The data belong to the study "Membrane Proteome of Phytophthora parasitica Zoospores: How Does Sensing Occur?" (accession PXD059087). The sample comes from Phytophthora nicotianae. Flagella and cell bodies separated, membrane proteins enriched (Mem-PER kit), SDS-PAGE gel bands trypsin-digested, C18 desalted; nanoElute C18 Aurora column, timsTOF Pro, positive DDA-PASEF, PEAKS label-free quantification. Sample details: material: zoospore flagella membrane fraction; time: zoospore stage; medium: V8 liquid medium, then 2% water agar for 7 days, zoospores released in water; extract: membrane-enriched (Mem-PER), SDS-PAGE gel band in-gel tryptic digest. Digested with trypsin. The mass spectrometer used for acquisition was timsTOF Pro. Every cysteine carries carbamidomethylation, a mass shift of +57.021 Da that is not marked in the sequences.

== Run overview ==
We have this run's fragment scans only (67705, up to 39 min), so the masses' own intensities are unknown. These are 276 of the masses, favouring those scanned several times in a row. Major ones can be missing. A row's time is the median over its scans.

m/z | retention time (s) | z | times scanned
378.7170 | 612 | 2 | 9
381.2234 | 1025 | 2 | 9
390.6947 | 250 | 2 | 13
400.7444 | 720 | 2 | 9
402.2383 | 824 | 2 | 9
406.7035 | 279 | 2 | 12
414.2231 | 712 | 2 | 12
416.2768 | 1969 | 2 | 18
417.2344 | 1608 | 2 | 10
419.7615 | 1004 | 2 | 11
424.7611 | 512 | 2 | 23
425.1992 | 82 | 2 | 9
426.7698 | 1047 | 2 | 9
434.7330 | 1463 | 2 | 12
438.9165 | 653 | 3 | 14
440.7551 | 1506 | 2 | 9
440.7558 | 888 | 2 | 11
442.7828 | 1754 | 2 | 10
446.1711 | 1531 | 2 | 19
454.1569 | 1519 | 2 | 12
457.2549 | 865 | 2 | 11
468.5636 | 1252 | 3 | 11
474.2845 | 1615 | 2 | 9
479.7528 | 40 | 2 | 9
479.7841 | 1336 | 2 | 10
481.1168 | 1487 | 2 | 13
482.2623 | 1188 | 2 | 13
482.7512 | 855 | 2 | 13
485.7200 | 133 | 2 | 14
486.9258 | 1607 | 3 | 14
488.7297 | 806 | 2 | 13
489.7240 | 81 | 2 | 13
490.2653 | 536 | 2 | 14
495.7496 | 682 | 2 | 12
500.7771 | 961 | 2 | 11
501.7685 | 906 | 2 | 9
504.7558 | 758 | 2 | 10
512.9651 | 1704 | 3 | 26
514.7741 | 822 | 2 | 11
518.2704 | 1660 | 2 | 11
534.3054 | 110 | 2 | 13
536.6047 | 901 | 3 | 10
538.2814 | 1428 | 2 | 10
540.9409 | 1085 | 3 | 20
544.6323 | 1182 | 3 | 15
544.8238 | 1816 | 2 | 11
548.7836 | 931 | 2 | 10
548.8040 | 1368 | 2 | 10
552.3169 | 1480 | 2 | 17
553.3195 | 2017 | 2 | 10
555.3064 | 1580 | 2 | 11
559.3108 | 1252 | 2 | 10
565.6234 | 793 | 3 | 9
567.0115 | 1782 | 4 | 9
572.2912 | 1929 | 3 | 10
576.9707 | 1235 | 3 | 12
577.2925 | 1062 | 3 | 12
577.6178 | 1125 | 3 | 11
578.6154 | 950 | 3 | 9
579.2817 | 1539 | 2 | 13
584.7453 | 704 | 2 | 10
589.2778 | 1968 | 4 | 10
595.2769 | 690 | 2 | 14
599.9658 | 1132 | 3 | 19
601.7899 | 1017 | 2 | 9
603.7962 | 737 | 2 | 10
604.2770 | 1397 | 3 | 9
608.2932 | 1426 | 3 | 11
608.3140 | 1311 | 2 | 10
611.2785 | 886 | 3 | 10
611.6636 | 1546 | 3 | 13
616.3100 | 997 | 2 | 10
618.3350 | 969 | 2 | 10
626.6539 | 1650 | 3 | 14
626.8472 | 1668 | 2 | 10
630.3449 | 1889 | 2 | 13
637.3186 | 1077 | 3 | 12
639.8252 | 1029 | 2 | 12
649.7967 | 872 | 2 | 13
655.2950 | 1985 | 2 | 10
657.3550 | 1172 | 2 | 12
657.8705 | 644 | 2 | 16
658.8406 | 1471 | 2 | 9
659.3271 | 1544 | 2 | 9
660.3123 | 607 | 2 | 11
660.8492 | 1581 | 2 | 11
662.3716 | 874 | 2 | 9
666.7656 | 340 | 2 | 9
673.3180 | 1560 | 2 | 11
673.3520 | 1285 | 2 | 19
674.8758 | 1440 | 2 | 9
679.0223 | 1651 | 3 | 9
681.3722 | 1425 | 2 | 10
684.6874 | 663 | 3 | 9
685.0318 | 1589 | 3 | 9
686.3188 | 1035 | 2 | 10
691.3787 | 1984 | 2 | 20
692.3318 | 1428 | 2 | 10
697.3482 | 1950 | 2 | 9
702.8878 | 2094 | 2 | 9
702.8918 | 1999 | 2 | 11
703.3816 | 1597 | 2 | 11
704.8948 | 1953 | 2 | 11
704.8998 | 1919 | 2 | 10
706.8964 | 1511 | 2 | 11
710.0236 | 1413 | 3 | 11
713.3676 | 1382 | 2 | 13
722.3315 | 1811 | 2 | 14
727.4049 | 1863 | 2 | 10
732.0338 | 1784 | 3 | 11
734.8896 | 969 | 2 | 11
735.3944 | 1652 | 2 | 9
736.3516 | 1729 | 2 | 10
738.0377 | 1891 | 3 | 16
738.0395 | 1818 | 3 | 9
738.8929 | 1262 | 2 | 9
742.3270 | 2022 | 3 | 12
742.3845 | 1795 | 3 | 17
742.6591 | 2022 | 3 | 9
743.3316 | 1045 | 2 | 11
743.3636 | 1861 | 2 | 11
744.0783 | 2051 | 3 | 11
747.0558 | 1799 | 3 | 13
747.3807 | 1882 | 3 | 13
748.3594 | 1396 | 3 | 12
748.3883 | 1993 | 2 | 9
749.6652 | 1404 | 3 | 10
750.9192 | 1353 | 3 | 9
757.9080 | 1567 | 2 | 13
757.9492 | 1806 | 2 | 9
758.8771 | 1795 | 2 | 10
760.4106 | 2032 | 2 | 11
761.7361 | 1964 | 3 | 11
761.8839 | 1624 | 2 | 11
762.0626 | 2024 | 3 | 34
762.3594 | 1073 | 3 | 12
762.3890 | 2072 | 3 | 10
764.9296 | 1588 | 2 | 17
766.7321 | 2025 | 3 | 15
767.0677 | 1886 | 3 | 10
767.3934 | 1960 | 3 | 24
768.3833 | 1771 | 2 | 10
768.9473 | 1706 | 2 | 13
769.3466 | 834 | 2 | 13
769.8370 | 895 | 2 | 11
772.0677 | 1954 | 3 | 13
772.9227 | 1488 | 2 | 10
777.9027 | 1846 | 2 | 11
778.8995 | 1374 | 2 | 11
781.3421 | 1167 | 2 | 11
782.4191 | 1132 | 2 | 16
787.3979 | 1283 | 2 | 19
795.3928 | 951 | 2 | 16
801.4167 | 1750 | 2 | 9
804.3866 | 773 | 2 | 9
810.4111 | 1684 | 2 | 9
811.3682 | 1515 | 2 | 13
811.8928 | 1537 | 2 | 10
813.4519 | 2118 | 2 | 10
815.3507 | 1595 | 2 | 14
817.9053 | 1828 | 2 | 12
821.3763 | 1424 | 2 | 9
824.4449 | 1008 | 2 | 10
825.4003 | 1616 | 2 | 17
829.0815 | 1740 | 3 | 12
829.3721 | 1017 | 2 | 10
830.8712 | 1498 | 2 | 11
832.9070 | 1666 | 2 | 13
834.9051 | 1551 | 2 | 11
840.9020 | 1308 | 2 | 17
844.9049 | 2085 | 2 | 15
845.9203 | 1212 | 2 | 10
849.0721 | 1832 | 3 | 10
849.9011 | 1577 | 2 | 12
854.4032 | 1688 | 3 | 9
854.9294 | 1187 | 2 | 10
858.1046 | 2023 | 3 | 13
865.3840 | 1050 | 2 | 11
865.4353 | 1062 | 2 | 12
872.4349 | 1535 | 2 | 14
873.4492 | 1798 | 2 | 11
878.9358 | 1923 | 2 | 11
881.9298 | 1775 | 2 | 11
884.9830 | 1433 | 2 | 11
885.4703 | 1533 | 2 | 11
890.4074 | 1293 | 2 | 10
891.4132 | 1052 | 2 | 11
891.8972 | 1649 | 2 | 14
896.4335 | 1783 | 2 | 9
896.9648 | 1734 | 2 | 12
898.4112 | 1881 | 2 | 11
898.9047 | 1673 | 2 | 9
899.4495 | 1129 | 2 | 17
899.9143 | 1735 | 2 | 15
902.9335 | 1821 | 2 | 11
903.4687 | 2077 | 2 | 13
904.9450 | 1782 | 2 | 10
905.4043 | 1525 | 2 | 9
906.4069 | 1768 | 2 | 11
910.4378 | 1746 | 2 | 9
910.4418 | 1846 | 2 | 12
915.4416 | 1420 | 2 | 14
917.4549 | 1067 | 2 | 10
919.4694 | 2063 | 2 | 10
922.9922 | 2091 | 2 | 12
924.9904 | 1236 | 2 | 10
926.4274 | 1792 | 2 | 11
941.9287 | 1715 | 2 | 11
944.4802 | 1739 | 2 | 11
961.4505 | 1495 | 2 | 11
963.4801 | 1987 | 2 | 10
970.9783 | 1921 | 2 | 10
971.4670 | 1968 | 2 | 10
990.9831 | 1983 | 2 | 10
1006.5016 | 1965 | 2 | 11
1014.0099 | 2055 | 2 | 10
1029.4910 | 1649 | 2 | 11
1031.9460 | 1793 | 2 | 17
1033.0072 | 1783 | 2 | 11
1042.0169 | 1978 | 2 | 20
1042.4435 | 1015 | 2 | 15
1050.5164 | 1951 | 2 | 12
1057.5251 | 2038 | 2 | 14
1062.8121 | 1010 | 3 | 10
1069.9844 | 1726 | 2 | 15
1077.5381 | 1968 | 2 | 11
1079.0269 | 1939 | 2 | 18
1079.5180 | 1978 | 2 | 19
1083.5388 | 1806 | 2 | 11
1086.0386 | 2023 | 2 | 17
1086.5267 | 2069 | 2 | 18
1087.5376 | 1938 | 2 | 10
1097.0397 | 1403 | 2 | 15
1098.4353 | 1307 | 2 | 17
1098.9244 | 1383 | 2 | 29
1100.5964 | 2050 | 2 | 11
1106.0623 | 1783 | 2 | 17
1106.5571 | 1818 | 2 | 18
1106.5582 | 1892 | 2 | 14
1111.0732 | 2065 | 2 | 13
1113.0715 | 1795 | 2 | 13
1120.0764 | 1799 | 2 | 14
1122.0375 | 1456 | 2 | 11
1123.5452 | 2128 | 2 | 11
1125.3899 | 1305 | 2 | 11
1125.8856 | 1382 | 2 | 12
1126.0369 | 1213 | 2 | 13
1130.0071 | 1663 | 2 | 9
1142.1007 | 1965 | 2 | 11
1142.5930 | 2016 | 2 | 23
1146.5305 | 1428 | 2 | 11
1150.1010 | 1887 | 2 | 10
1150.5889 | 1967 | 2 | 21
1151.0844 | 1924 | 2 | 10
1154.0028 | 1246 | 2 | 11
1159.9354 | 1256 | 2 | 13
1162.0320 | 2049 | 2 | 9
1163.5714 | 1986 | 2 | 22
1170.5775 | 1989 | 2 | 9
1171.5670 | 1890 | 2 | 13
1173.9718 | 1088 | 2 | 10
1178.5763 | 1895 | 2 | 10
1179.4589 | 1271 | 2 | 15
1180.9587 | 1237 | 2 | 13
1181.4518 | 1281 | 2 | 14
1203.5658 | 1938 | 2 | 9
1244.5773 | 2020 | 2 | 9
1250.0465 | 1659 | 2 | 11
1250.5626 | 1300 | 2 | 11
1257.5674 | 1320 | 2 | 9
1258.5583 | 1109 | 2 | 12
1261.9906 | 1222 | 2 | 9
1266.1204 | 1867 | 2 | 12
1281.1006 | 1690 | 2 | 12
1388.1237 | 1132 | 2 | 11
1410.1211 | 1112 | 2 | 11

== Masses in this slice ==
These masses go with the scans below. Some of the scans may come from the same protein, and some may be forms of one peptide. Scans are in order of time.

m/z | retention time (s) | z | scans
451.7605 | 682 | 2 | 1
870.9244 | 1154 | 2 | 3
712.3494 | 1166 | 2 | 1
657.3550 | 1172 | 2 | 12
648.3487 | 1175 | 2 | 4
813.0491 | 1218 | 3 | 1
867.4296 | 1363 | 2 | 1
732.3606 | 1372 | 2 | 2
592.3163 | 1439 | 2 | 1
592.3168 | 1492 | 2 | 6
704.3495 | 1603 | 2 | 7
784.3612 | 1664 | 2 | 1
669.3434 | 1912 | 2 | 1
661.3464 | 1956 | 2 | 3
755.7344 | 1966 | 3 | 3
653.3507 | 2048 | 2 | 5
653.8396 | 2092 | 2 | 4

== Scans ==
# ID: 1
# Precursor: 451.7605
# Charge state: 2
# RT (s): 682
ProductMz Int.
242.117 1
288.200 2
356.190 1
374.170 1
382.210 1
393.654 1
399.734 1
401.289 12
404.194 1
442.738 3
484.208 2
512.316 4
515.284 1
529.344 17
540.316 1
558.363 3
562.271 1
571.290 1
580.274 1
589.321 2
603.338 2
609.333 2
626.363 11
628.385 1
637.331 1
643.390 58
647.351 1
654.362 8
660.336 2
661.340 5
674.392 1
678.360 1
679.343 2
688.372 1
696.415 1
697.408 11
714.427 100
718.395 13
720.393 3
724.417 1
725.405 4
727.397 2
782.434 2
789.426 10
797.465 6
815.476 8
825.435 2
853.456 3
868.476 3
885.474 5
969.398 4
Peak identities:
* 714.427 = y6
* 643.390 = y5
* 529.344 = y4
* 401.289 = y3
* 626.363 = y5-NH3
* 697.408 = y6-NH3
* 815.476 = y7
* 797.465 = y7-H2O
* 512.316 = y4-NH3
* 484.208 = b5-H2O
* 288.200 = y2
* 242.117 = b3-H2O
* 374.170 = b4
* 399.734 = y7-NH3^2+
Proposed peptide: STANQLLR, 99%
From: Penicillin acylase (AM587_10006783, A0A0W8C2H7)

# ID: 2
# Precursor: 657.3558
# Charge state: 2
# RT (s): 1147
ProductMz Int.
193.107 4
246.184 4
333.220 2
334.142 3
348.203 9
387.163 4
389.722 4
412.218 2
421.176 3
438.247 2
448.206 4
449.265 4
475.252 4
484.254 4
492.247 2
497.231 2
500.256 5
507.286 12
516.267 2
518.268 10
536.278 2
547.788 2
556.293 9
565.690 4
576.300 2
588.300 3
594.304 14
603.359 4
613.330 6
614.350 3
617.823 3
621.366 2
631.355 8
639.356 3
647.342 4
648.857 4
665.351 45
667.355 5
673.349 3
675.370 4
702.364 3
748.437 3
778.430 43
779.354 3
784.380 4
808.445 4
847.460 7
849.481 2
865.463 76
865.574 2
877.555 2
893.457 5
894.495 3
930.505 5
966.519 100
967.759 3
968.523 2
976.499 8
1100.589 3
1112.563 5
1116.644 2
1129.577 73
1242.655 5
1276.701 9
Peak identities:
* 966.519 = y10
* 865.463 = y9
* 1129.577 = y11
* 665.351 = y7
* 778.430 = y8
* 594.304 = y6
* 507.286 = y5
* 518.268 = b5-H2O
* 556.293 = y11-H2O^2+
* 631.355 = b6-H2O
* 847.460 = y9-H2O
* 613.330 = y12-NH3^2+
* 1112.563 = y11-NH3
* 1242.655 = y12
* 246.184 = y2
* 475.252 = y10-NH3^2+
* 389.722 = y8^2+
* 647.342 = y7-H2O
* 576.300 = y6-H2O
* 536.278 = b5
* 333.220 = y3
Proposed peptide: AIYTSLASSSSVK, 99%
From: Uncharacterized protein (L916_09083, W2IZL2)

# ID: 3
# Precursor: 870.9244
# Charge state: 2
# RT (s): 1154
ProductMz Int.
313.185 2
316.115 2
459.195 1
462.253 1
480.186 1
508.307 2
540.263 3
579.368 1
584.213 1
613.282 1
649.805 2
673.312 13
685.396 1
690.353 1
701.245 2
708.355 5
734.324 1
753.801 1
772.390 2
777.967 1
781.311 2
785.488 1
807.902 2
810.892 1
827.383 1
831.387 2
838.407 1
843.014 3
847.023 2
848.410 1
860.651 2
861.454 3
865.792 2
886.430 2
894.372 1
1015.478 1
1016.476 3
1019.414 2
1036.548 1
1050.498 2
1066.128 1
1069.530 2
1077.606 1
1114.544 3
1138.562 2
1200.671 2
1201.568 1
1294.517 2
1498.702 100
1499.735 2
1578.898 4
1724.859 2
Peak identities:
* 1498.702 = y14
* 673.312 = y6
* 708.355 = b7-H2O
* 1114.544 = y10
* 540.263 = b5
* 772.390 = y7
* 1050.498 = b10-H2O
* 886.430 = y8
* 613.282 = internal PAESVE
* 1201.568 = y11
* 1015.478 = y9
Proposed peptide: EIPAESVENVPQDDAK, 90%
From: EGF-like domain-containing protein (L917_00161, W2M410)

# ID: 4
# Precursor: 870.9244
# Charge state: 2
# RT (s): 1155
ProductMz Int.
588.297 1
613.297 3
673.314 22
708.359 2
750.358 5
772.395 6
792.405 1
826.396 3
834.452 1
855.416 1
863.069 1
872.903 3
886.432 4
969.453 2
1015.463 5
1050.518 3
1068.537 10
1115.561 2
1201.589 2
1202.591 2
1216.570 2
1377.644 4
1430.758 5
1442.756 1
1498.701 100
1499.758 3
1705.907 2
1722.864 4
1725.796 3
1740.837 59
The same precursor as scan 3 and at about the same time. The peaks in common include that scan's y6, y7, y8, y9, y11 and y14.
Peak identities:
* 1498.701 = y14
* 1740.837 = p
* 673.314 = y6
* 1068.537 = b10
* 772.395 = y7
* 1015.463 = y9
* 886.432 = y8
* 1050.518 = b10-H2O
* 969.453 = b9
* 1202.591 = y11 isotope
* 1201.589 = y11
* 708.359 = b7-H2O
* 855.416 = b8
Proposed peptide: EIPAESVENVPQDDAK, 90%
From: EGF-like domain-containing protein (L917_00161, W2M410)

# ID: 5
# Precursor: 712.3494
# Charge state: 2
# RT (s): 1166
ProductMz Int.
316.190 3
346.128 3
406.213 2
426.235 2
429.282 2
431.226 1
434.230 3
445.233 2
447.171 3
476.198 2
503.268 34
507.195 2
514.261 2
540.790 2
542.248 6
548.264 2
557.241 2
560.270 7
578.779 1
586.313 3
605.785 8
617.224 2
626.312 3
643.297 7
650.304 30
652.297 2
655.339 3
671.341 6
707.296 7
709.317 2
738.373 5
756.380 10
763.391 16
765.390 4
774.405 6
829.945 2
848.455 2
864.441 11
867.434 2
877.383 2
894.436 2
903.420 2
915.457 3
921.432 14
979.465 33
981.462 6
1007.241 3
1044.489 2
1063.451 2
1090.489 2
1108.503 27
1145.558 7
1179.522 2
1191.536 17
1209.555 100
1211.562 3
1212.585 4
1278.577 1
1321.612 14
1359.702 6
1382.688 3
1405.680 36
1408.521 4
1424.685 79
Peak identities:
* 1209.555 = y10
* 503.268 = y4
* 979.465 = y8
* 650.304 = y5
* 1108.503 = y9
* 1191.536 = y10-H2O
* 763.391 = y6
* 921.432 = b8
* 864.441 = y7
* 756.380 = b7-H2O
* 643.297 = b6-H2O
* 1145.558 = y10-CH4SO
* 542.248 = b5-H2O
* 774.405 = b7
* 346.128 = internal TED
* 316.190 = b3
* 406.213 = y3
* 1090.489 = y9-H2O
* 903.420 = b8-H2O
* 445.233 = b4
Proposed peptide: TITEDTIM(+15.99)PCVK, 99%
From: Uncharacterized protein (L916_09083, W2IZL2)

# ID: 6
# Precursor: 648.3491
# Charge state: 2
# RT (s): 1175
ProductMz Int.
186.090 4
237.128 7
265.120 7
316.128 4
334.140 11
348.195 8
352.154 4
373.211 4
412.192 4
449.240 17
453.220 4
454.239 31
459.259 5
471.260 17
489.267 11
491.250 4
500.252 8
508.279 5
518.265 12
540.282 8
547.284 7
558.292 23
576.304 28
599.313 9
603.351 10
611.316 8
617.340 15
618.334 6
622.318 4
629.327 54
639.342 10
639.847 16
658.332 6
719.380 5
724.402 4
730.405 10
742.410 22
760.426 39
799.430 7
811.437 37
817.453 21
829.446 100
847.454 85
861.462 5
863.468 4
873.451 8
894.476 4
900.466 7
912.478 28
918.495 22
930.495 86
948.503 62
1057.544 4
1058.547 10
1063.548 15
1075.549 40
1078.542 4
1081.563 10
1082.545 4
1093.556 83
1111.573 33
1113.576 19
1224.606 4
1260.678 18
Peak identities:
* 829.446 = y9-H2O
* 930.495 = y10-H2O
* 847.454 = y9
* 1093.556 = y11-H2O
* 948.503 = y10
* 629.327 = y7-H2O
* 760.426 = y8
* 1111.573 = y11
* 576.304 = y6
* 558.292 = y6-H2O
* 742.410 = y8-H2O
* 449.240 = b4
* 471.260 = y5-H2O
* 639.847 = p-NH3^2+
* 518.265 = b5-H2O
* 334.140 = internal YTS-H2O
* 489.267 = y5
* 639.342 = p-H2O^2+
* 348.195 = b3
* 547.284 = y11-H2O^2+
* 265.120 = internal YT
* 352.154 = internal YTS
* 373.211 = internal TSLA
* 894.476 = b9
Proposed peptide: AIYTSLASSSS(-18.01)VK, 30%; AIYTSLASSS(-18.01)SVK, 20%; AIYTSLASS(-18.01)SSVK, 15%; something else, 35%
From: Uncharacterized protein (L916_09083, W2IZL2), if the peptide is right

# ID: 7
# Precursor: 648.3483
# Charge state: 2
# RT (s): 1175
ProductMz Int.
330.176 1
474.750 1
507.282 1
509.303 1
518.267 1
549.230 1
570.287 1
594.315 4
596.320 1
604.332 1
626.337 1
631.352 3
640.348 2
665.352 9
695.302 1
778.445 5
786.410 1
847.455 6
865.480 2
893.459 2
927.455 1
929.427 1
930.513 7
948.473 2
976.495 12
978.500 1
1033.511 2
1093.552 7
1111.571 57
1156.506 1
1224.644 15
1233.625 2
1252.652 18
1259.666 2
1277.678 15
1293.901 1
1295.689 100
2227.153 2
Against scan 2, the neutral mass is about 18.02 Da lighter. Shared peaks include scan 2's y5, y6, y7, y8 and y9. Moved by the same mass: scan 2's b5 to 518.267, y11 to 1111.571, y12 to 1224.644.
Peak identities:
* 1295.689 = p
* 1111.571 = y11
* 1224.644 = y12
* 665.352 = y7
* 1093.552 = y11-H2O
* 847.455 = y9-H2O
* 778.445 = y8
* 594.315 = y6
* 631.352 = b6
* 865.480 = y9
* 518.267 = b5
* 507.282 = y5
Proposed peptide: AIYT(-18.01)SLASSSSVK, 55%; AIYTS(-18.01)LASSSSVK, 35%
From: Uncharacterized protein (L916_09083, W2IZL2)

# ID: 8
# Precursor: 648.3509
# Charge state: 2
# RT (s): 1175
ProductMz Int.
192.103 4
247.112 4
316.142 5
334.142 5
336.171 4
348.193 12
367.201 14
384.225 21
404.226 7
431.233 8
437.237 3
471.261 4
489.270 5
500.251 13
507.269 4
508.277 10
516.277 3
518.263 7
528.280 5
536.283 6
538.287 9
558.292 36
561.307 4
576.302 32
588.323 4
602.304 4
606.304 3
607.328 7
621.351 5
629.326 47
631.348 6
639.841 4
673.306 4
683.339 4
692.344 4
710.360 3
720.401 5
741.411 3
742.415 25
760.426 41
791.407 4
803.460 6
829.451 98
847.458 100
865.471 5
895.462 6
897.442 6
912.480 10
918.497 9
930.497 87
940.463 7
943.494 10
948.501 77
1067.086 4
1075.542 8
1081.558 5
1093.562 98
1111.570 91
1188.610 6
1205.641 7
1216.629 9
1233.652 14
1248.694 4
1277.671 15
Peak identities:
* 847.458 = y9
* 1093.562 = y11-H2O
* 829.451 = y9-H2O
* 1111.570 = y11
* 930.497 = y10-H2O
* 948.501 = y10
* 629.326 = y7-H2O
* 760.426 = y8
* 558.292 = y6-H2O
* 576.302 = y6
* 742.415 = y8-H2O
* 384.225 = y4-H2O
* 348.193 = b3
* 431.233 = b4-H2O
* 518.263 = b5-H2O
* 631.348 = b6-H2O
* 489.270 = y5
* 720.401 = b7
* 639.841 = p-NH3^2+
* 471.261 = y5-H2O
Proposed peptide: AIYTSLASSSS(-18.01)VK, 35%; AIYTSLASSS(-18.01)SVK, 35%; AIYTSLASS(-18.01)SSVK, 10%; something else, 20%
From: Uncharacterized protein (L916_09083, W2IZL2), if the peptide is right

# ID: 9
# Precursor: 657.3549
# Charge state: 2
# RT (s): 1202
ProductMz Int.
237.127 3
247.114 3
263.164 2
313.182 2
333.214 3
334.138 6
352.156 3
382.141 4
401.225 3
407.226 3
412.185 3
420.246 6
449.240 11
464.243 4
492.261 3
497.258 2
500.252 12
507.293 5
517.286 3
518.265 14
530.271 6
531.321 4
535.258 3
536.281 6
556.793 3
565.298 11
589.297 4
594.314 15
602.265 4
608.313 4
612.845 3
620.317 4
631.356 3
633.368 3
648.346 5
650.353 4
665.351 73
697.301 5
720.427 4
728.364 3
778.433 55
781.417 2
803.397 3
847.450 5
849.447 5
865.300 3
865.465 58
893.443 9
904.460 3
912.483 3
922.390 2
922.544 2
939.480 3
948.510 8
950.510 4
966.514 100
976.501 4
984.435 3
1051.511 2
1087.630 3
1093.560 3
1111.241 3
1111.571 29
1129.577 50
The same precursor as scan 2. Shared peaks include scan 2's y3, y6, y7, y8, y9, y10 and y11.
Peak identities:
* 966.514 = y10
* 665.351 = y7
* 865.465 = y9
* 778.433 = y8
* 1129.577 = y11
* 1111.571 = y11-H2O
* 594.314 = y6
* 518.265 = b5-H2O
* 565.298 = y11^2+
* 449.240 = b4
* 948.510 = y10-H2O
* 420.246 = y4
* 648.346 = p-H2O^2+
* 847.450 = y9-H2O
* 333.214 = y3
Proposed peptide: AIYTSLASSSSVK, 99%
From: Uncharacterized protein (L916_09083, W2IZL2)

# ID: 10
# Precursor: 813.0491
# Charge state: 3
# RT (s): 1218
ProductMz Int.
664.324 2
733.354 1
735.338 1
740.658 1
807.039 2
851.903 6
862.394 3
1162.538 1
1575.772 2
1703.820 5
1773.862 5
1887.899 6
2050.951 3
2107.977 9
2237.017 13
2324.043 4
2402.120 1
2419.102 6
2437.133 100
Peak identities:
* 2437.133 = p
* 2237.017 = y20
* 2107.977 = y19
* 851.903 = y15^2+
* 1887.899 = y17
* 1773.862 = y16
* 2324.043 = y21
* 862.394 = y7
* 2050.951 = y18
* 1575.772 = b15
* 807.039 = p-H2O^3+
* 735.338 = b7
* 1162.538 = y21^2+
* 733.354 = y6
Proposed peptide: ISEGYNAPSVHASYVEATEEQR, 90%
From: Penicillin acylase (AM587_10006783, A0A0W8C2H7)

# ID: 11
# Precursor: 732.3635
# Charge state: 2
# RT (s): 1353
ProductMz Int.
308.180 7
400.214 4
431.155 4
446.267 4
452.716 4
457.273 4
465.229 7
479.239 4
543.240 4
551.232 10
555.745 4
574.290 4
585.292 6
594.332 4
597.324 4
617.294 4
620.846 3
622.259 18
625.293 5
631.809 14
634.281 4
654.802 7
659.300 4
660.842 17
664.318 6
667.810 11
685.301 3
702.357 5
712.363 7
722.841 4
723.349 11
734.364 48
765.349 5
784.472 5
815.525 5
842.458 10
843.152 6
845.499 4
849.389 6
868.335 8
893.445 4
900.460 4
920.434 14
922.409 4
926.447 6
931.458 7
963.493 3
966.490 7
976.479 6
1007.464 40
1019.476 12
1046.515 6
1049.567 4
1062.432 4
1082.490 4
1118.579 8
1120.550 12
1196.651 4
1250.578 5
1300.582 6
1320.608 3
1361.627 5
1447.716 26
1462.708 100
Peak identities:
* 1007.464 = y9
* 622.259 = y5
* 920.434 = y8
* 1120.550 = y10
* 723.349 = p-H2O^2+
* 551.232 = y4
* 842.458 = b8
* 712.363 = b7-NH3
* 849.389 = y7
* 625.293 = y11^2+
* 597.324 = b6-H2O
* 457.273 = b4
Proposed peptide: LTELSANIACSER, 99%
From: Uncharacterized protein (L916_09083, W2IZL2)

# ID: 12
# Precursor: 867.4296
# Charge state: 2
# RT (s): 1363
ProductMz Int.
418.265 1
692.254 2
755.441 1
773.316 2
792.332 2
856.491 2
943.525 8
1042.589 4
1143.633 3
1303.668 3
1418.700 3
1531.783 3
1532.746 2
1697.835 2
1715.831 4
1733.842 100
Peak identities:
* 1733.842 = p
* 943.525 = y9
* 1042.589 = y10
* 1531.783 = y14
* 1418.700 = y13
* 1143.633 = y11
* 1303.668 = y12
* 692.254 = b6
* 856.491 = y8
* 773.316 = b7-H2O
* 418.265 = y4
* 755.441 = y7
Proposed peptide: SDLDCTVSTSHILTGK, 99%
From: EGF-like domain-containing protein (L917_00161, W2M410)

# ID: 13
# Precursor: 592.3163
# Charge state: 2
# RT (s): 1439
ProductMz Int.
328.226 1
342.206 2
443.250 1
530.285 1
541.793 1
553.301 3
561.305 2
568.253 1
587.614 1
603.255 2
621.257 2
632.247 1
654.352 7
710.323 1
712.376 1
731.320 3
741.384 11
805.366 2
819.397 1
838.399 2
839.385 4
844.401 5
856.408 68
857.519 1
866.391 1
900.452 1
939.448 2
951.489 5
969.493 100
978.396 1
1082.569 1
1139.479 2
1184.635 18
Peak identities:
* 969.493 = y9
* 856.408 = y8
* 741.384 = y7
* 654.352 = y6
* 951.489 = y9-H2O
* 839.385 = y8-NH3
* 553.301 = y5
* 838.399 = y8-H2O
* 342.206 = internal LLD
* 530.285 = b5
* 541.793 = y10^2+
* 443.250 = b4
* 1082.569 = y10
* 328.226 = b3
Proposed peptide: TLLDSTSTFAK, 99%
From: Uncharacterized protein (L916_09083, W2IZL2)

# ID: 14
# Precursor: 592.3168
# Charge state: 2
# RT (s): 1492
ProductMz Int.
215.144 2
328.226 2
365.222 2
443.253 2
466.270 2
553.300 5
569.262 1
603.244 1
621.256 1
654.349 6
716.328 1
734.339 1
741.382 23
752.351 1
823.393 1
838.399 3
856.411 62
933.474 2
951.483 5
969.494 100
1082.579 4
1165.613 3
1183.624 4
The same precursor as scan 13. Recurring here: that scan's b3, b4, y5, y6, y7, y8, y9 and y10.
Peak identities:
* 969.494 = y9
* 856.411 = y8
* 741.382 = y7
* 654.349 = y6
* 951.483 = y9-H2O
* 553.300 = y5
* 1082.579 = y10
* 1183.624 = p
* 838.399 = y8-H2O
* 466.270 = y4
* 443.253 = b4
* 328.226 = b3
* 365.222 = y3
Proposed peptide: TLLDSTSTFAK, 99%
From: Uncharacterized protein (L916_09083, W2IZL2)

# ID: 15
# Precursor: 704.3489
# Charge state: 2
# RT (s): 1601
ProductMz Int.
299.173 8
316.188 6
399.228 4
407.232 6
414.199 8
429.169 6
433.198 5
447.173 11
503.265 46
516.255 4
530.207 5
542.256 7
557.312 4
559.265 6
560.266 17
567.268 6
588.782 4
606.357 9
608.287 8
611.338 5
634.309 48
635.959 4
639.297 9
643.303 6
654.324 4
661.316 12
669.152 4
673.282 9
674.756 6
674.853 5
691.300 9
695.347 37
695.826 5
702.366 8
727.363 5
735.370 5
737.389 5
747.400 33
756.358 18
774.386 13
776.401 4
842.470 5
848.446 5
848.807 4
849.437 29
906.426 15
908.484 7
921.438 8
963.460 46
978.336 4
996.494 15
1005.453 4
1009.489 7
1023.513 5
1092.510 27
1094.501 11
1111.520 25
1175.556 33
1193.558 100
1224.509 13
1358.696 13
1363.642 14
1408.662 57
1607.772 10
Compared with scan 5, this peptide measures about 16.00 Da lighter. Shared peaks include that scan's b3 and y4. Moved by the same mass: scan 5's y5 to 634.309, y6 to 747.400, y7 to 848.446, y8 to 963.460, y9 to 1092.510.
Peak identities:
* 1193.558 = y10
* 634.309 = y5
* 503.265 = y4
* 963.460 = y8
* 695.347 = p-H2O^2+
* 1175.556 = y10-H2O
* 747.400 = y6
* 1092.510 = y9
* 560.266 = b5
* 774.386 = b7
* 661.316 = b6
* 447.173 = internal TEDT
* 542.256 = b5-H2O
* 316.188 = b3
* 643.303 = b6-H2O
* 848.446 = y7
* 695.826 = p-NH3^2+
Proposed peptide: TITEDTIMPCVK, 99%
From: Uncharacterized protein (L916_09083, W2IZL2)

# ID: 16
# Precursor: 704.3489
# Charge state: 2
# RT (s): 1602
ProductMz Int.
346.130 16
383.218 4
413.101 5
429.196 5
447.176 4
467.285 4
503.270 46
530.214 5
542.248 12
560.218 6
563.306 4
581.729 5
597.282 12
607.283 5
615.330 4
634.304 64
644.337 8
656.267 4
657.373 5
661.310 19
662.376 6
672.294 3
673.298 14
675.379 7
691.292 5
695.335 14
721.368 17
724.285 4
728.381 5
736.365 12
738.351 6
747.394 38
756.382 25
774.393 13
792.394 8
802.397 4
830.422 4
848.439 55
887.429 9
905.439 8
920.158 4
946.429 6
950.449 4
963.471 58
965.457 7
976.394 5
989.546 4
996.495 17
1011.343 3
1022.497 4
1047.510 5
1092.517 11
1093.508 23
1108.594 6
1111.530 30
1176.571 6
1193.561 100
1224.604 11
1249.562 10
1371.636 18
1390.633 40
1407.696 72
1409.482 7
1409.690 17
The same precursor as scan 15 and at about the same time. Shared peaks include scan 15's b7, y4, y5, y6, y7, y8, y9 and y10.
Peak identities:
* 1193.561 = y10
* 1407.696 = p
* 634.304 = y5
* 963.471 = y8
* 848.439 = y7
* 503.270 = y4
* 747.394 = y6
* 756.382 = b7-H2O
* 661.310 = b6
* 695.335 = p-H2O^2+
* 774.393 = b7
* 542.248 = b5-H2O
* 597.282 = y10^2+
* 1092.517 = y9
* 887.429 = b8-H2O
* 905.439 = b8
* 946.429 = y8-NH3
* 830.422 = y7-H2O
* 447.176 = internal TEDT
Proposed peptide: TITEDTIMPCVK, 99%
From: Uncharacterized protein (L916_09083, W2IZL2)

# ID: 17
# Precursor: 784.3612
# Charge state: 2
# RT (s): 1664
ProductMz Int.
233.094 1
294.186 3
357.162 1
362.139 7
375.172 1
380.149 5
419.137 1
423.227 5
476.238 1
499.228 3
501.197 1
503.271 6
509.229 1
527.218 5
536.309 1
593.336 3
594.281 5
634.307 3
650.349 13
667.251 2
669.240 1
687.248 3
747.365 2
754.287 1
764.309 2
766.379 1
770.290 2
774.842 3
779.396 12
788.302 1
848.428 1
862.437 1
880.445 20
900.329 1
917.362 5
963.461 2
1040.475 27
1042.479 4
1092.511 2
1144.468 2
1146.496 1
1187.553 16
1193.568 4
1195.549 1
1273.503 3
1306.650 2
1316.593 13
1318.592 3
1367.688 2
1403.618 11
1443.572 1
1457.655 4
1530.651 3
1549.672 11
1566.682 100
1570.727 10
Compared with scan 15, this peptide measures about 160.02 Da heavier. The peaks in common include scan 15's y4, y5, y7, y8, y9 and y10.
Peak identities:
* 1403.618 = b12-H2O
* 503.271 = y4
* 1193.568 = y10
* 634.307 = y5
* 963.461 = y8
* 1092.511 = y9
* 1306.650 = y11
* 375.172 = b3
* 848.428 = y7
* 357.162 = b3-H2O
Proposed peptide: CTITEDTIMPCVK, 90%
From: Uncharacterized protein (L916_09083, W2IZL2)

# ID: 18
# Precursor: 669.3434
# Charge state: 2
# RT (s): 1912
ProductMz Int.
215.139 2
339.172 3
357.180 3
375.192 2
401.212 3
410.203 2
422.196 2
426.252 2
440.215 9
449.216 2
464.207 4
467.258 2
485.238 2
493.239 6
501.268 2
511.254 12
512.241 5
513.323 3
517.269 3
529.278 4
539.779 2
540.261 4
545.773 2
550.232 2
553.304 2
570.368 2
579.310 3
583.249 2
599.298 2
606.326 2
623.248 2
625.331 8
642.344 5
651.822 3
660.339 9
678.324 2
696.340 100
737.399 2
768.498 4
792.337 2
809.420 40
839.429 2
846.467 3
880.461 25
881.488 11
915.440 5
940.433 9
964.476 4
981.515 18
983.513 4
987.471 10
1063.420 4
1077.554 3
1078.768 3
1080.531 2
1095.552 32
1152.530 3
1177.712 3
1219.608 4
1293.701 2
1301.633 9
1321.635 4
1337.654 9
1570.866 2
Peak identities:
* 696.340 = y5
* 809.420 = y6
* 1095.552 = y9
* 880.461 = y7
* 981.515 = y8
* 511.254 = b5-H2O
* 440.215 = b4-H2O
* 940.433 = b8-NH3
* 660.339 = p-H2O^2+
* 625.331 = b6-NH3
* 512.241 = b5-NH3
* 642.344 = b6
* 964.476 = y8-NH3
* 339.172 = b3-H2O
* 357.180 = b3
* 1077.554 = y9-H2O
* 678.324 = y5-H2O
* 550.232 = internal PW(+31.99)FS
* 215.139 = a2
Proposed peptide: EINTALPW(+31.99)FSK, 85%; something else, 15%
From: Uncharacterized protein (L916_09083, W2IZL2)

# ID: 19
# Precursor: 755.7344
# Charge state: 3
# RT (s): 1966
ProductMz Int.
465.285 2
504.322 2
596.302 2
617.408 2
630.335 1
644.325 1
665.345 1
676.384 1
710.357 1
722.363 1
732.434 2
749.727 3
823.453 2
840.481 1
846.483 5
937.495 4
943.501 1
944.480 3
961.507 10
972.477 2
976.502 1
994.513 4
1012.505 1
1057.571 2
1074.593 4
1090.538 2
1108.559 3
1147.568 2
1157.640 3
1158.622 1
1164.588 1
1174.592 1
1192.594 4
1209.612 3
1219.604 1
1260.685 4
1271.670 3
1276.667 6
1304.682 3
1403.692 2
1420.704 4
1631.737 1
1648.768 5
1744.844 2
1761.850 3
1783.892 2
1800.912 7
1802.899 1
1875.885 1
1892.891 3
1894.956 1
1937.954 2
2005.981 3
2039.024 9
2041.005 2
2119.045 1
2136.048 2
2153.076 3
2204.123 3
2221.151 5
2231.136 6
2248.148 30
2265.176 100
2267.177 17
Peak identities: no ion series assigned
Proposed peptide: no peptide assigned

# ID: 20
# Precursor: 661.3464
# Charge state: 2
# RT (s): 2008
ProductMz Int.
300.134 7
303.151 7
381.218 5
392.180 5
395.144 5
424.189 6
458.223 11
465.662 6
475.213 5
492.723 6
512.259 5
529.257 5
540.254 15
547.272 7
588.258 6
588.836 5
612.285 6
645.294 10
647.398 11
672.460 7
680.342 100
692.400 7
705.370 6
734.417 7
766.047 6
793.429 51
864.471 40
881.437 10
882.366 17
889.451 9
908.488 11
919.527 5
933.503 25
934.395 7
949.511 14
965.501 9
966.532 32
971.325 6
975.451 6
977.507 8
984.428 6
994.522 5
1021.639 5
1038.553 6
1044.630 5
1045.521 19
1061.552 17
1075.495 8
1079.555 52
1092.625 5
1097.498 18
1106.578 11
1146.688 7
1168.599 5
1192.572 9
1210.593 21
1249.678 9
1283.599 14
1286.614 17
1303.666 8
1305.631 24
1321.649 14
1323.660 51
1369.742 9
Relative to scan 18, the neutral mass is about 15.99 Da lighter. Shifted by that mass: scan 18's y5 to 680.342, y6 to 793.429, y7 to 864.471, y8 to 965.501, y9 to 1079.555.
Peak identities:
* 680.342 = y5
* 1079.555 = y9
* 793.429 = y6
* 864.471 = y7
* 1061.552 = y9-H2O
* 458.223 = b4
* 965.501 = y8
* 529.257 = b5
* 381.218 = y3
Proposed peptide: EINTALPW(+15.99)FSK, 65%; EINTALP(+15.99)WFSK, 10%; something else, 25%
From: Uncharacterized protein (L916_09083, W2IZL2), if the peptide is right

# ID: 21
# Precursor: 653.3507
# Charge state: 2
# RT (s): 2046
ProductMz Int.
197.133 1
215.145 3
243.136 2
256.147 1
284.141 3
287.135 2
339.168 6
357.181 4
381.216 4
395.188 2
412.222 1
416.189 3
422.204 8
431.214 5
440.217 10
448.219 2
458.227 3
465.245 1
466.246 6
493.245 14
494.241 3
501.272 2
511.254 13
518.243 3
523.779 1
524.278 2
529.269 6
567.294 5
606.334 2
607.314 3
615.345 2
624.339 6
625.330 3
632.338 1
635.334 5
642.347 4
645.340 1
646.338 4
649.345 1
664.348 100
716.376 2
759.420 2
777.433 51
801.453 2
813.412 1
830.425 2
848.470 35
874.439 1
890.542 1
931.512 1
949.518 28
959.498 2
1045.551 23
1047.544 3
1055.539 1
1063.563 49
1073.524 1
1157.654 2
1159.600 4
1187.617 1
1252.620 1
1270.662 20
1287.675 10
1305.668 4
Relative to scan 18, the neutral mass is about 31.99 Da lighter. The peaks in common include that scan's b3 and b6. Shifted by that mass: that scan's y5 to 664.348, y6 to 777.433, y7 to 848.470, y8 to 949.518, y9 to 1063.563.
Peak identities:
* 664.348 = y5
* 777.433 = y6
* 1063.563 = y9
* 848.470 = y7
* 949.518 = y8
* 1045.551 = y9-H2O
* 511.254 = b5-H2O
* 440.217 = b4-H2O
* 529.269 = b5
* 624.339 = b6-H2O
* 339.168 = b3-H2O
* 567.294 = y4
* 381.216 = y3
* 642.347 = b6
* 646.338 = y5-H2O
* 357.181 = b3
* 458.227 = b4
* 518.243 = internal PWFS
* 625.330 = b6-NH3
* 284.141 = internal PW
* 243.136 = b2
* 759.420 = y6-H2O
* 501.272 = a5
* 287.135 = internal NTA
* 931.512 = y8-H2O
* 523.779 = y9-NH3^2+
* 256.147 = internal PW-CO
Proposed peptide: EINTALPWFSK, 99%
From: Uncharacterized protein (L916_09083, W2IZL2)

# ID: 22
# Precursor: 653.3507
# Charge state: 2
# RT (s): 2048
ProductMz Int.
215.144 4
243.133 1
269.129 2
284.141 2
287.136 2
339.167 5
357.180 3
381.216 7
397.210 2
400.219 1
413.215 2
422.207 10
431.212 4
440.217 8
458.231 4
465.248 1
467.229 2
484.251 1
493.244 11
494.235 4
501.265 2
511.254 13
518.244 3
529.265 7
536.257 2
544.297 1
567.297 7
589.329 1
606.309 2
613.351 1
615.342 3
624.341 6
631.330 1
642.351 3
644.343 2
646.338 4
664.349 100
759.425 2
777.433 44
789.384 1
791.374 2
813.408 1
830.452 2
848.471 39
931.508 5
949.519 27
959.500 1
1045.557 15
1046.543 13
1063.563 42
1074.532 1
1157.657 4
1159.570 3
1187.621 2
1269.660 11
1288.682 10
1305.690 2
The same precursor as scan 21 and at about the same time. Recurring here: scan 21's b6, y3, y4, y5, y6, y7, y8 and y9.
Peak identities:
* 664.349 = y5
* 777.433 = y6
* 1063.563 = y9
* 848.471 = y7
* 949.519 = y8
* 1045.557 = y9-H2O
* 511.254 = b5-H2O
* 1046.543 = y9-NH3
* 440.217 = b4-H2O
* 381.216 = y3
* 529.265 = b5
* 567.297 = y4
* 624.341 = b6-H2O
* 339.167 = b3-H2O
* 931.508 = y8-H2O
* 458.231 = b4
* 431.212 = internal PWF
* 646.338 = y5-H2O
* 518.244 = internal PWFS
* 357.180 = b3
* 642.351 = b6
* 287.136 = internal NTA
* 830.452 = y7-H2O
* 1305.690 = p
* 644.343 = p-H2O^2+
* 284.141 = internal PW
* 759.425 = y6-H2O
* 400.219 = internal INTA
* 544.297 = internal LPWF
* 243.133 = b2
Proposed peptide: EINTALPWFSK, 99%
From: Uncharacterized protein (L916_09083, W2IZL2)

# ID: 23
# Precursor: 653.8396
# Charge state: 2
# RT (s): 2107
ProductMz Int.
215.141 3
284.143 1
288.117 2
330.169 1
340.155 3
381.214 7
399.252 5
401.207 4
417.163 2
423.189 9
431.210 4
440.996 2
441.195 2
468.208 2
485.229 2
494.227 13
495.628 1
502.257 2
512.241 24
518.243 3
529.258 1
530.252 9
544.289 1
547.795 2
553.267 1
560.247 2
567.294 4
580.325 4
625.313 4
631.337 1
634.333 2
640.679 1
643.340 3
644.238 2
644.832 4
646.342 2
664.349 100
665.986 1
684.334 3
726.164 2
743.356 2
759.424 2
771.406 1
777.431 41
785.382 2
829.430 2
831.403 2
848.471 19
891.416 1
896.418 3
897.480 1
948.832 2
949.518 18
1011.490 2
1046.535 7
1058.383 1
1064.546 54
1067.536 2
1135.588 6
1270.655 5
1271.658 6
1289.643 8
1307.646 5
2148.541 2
Compared with scan 21, this peptide measures about 0.98 Da heavier. Shared peaks include scan 21's y3, y4, y5, y6, y7 and y8. Shifted by that mass: that scan's b5 to 530.252, b6 to 643.340, y9 to 1064.546.
Peak identities:
* 664.349 = y5
* 1064.546 = y9
* 777.431 = y6
* 512.241 = b5-H2O
* 848.471 = y7
* 949.518 = y8
* 530.252 = b5
* 1046.535 = y9-H2O
* 381.214 = y3
* 625.313 = b6-H2O
* 431.210 = internal PWF
* 644.832 = p-H2O^2+
* 401.207 = internal IN(+0.98)TA
* 567.294 = y4
* 215.141 = a2
* 340.155 = b3-H2O
* 643.340 = b6
* 518.243 = internal PWFS
* 441.195 = b4-H2O
* 759.424 = y6-H2O
* 646.342 = y5-H2O
* 502.257 = a5
* 330.169 = a3
* 284.143 = internal PW
Proposed peptide: EIN(+0.98)TALPWFSK, 99%
From: Uncharacterized protein (L916_09083, W2IZL2)

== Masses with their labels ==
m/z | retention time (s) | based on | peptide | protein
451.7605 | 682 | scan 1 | STANQLLR | Penicillin acylase (A0A0W8C2H7)
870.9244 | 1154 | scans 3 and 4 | EIPAESVENVPQDDAK | EGF-like domain-containing protein (W2M410)
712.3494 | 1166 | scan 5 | TITEDTIM(+15.99)PCVK | Uncharacterized protein (W2IZL2)
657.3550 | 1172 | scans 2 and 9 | AIYTSLASSSSVK | Uncharacterized protein (W2IZL2)
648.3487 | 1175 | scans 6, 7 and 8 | AIYT(-18.01)SLASSSSVK (site uncertain) | Uncharacterized protein (W2IZL2)
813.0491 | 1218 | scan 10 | ISEGYNAPSVHASYVEATEEQR | Penicillin acylase (A0A0W8C2H7)
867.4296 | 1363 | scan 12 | SDLDCTVSTSHILTGK | EGF-like domain-containing protein (W2M410)
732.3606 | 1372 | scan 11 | LTELSANIACSER | Uncharacterized protein (W2IZL2)
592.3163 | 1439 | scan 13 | TLLDSTSTFAK | Uncharacterized protein (W2IZL2)
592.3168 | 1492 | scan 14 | TLLDSTSTFAK | Uncharacterized protein (W2IZL2)
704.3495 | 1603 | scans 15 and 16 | TITEDTIMPCVK | Uncharacterized protein (W2IZL2)
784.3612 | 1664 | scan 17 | CTITEDTIMPCVK | Uncharacterized protein (W2IZL2)
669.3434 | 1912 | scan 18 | EINTALPW(+31.99)FSK | Uncharacterized protein (W2IZL2)
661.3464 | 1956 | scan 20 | EINTALPW(+15.99)FSK (uncertain) | Uncharacterized protein (W2IZL2), if the peptide is right
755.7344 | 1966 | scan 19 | no label | -
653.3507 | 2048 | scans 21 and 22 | EINTALPWFSK | Uncharacterized protein (W2IZL2)
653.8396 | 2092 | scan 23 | EIN(+0.98)TALPWFSK | Uncharacterized protein (W2IZL2)

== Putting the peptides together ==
- Scans 1 and 10: 2 peptides of Penicillin acylase (AM587_10006783, A0A0W8C2H7). These scans cover residues 267-288 and 326-333 of its 479 residues.
- Scans 2, 5, 7, 9, 11, 13, 14, 15, 16, 17, 18, 21, 22 and 23: 6 peptides of Uncharacterized protein (L916_09083, W2IZL2). These scans cover residues 31-41, 62-72, 81-93, 116-128 and 168-180 of its 416 residues. Scans 6, 8 and 20 may belong here too.
- Scans 3, 4 and 12: 2 peptides of EGF-like domain-containing protein (L917_00161, W2M410). These scans cover residues 480-495 and 607-622 of its 723 residues.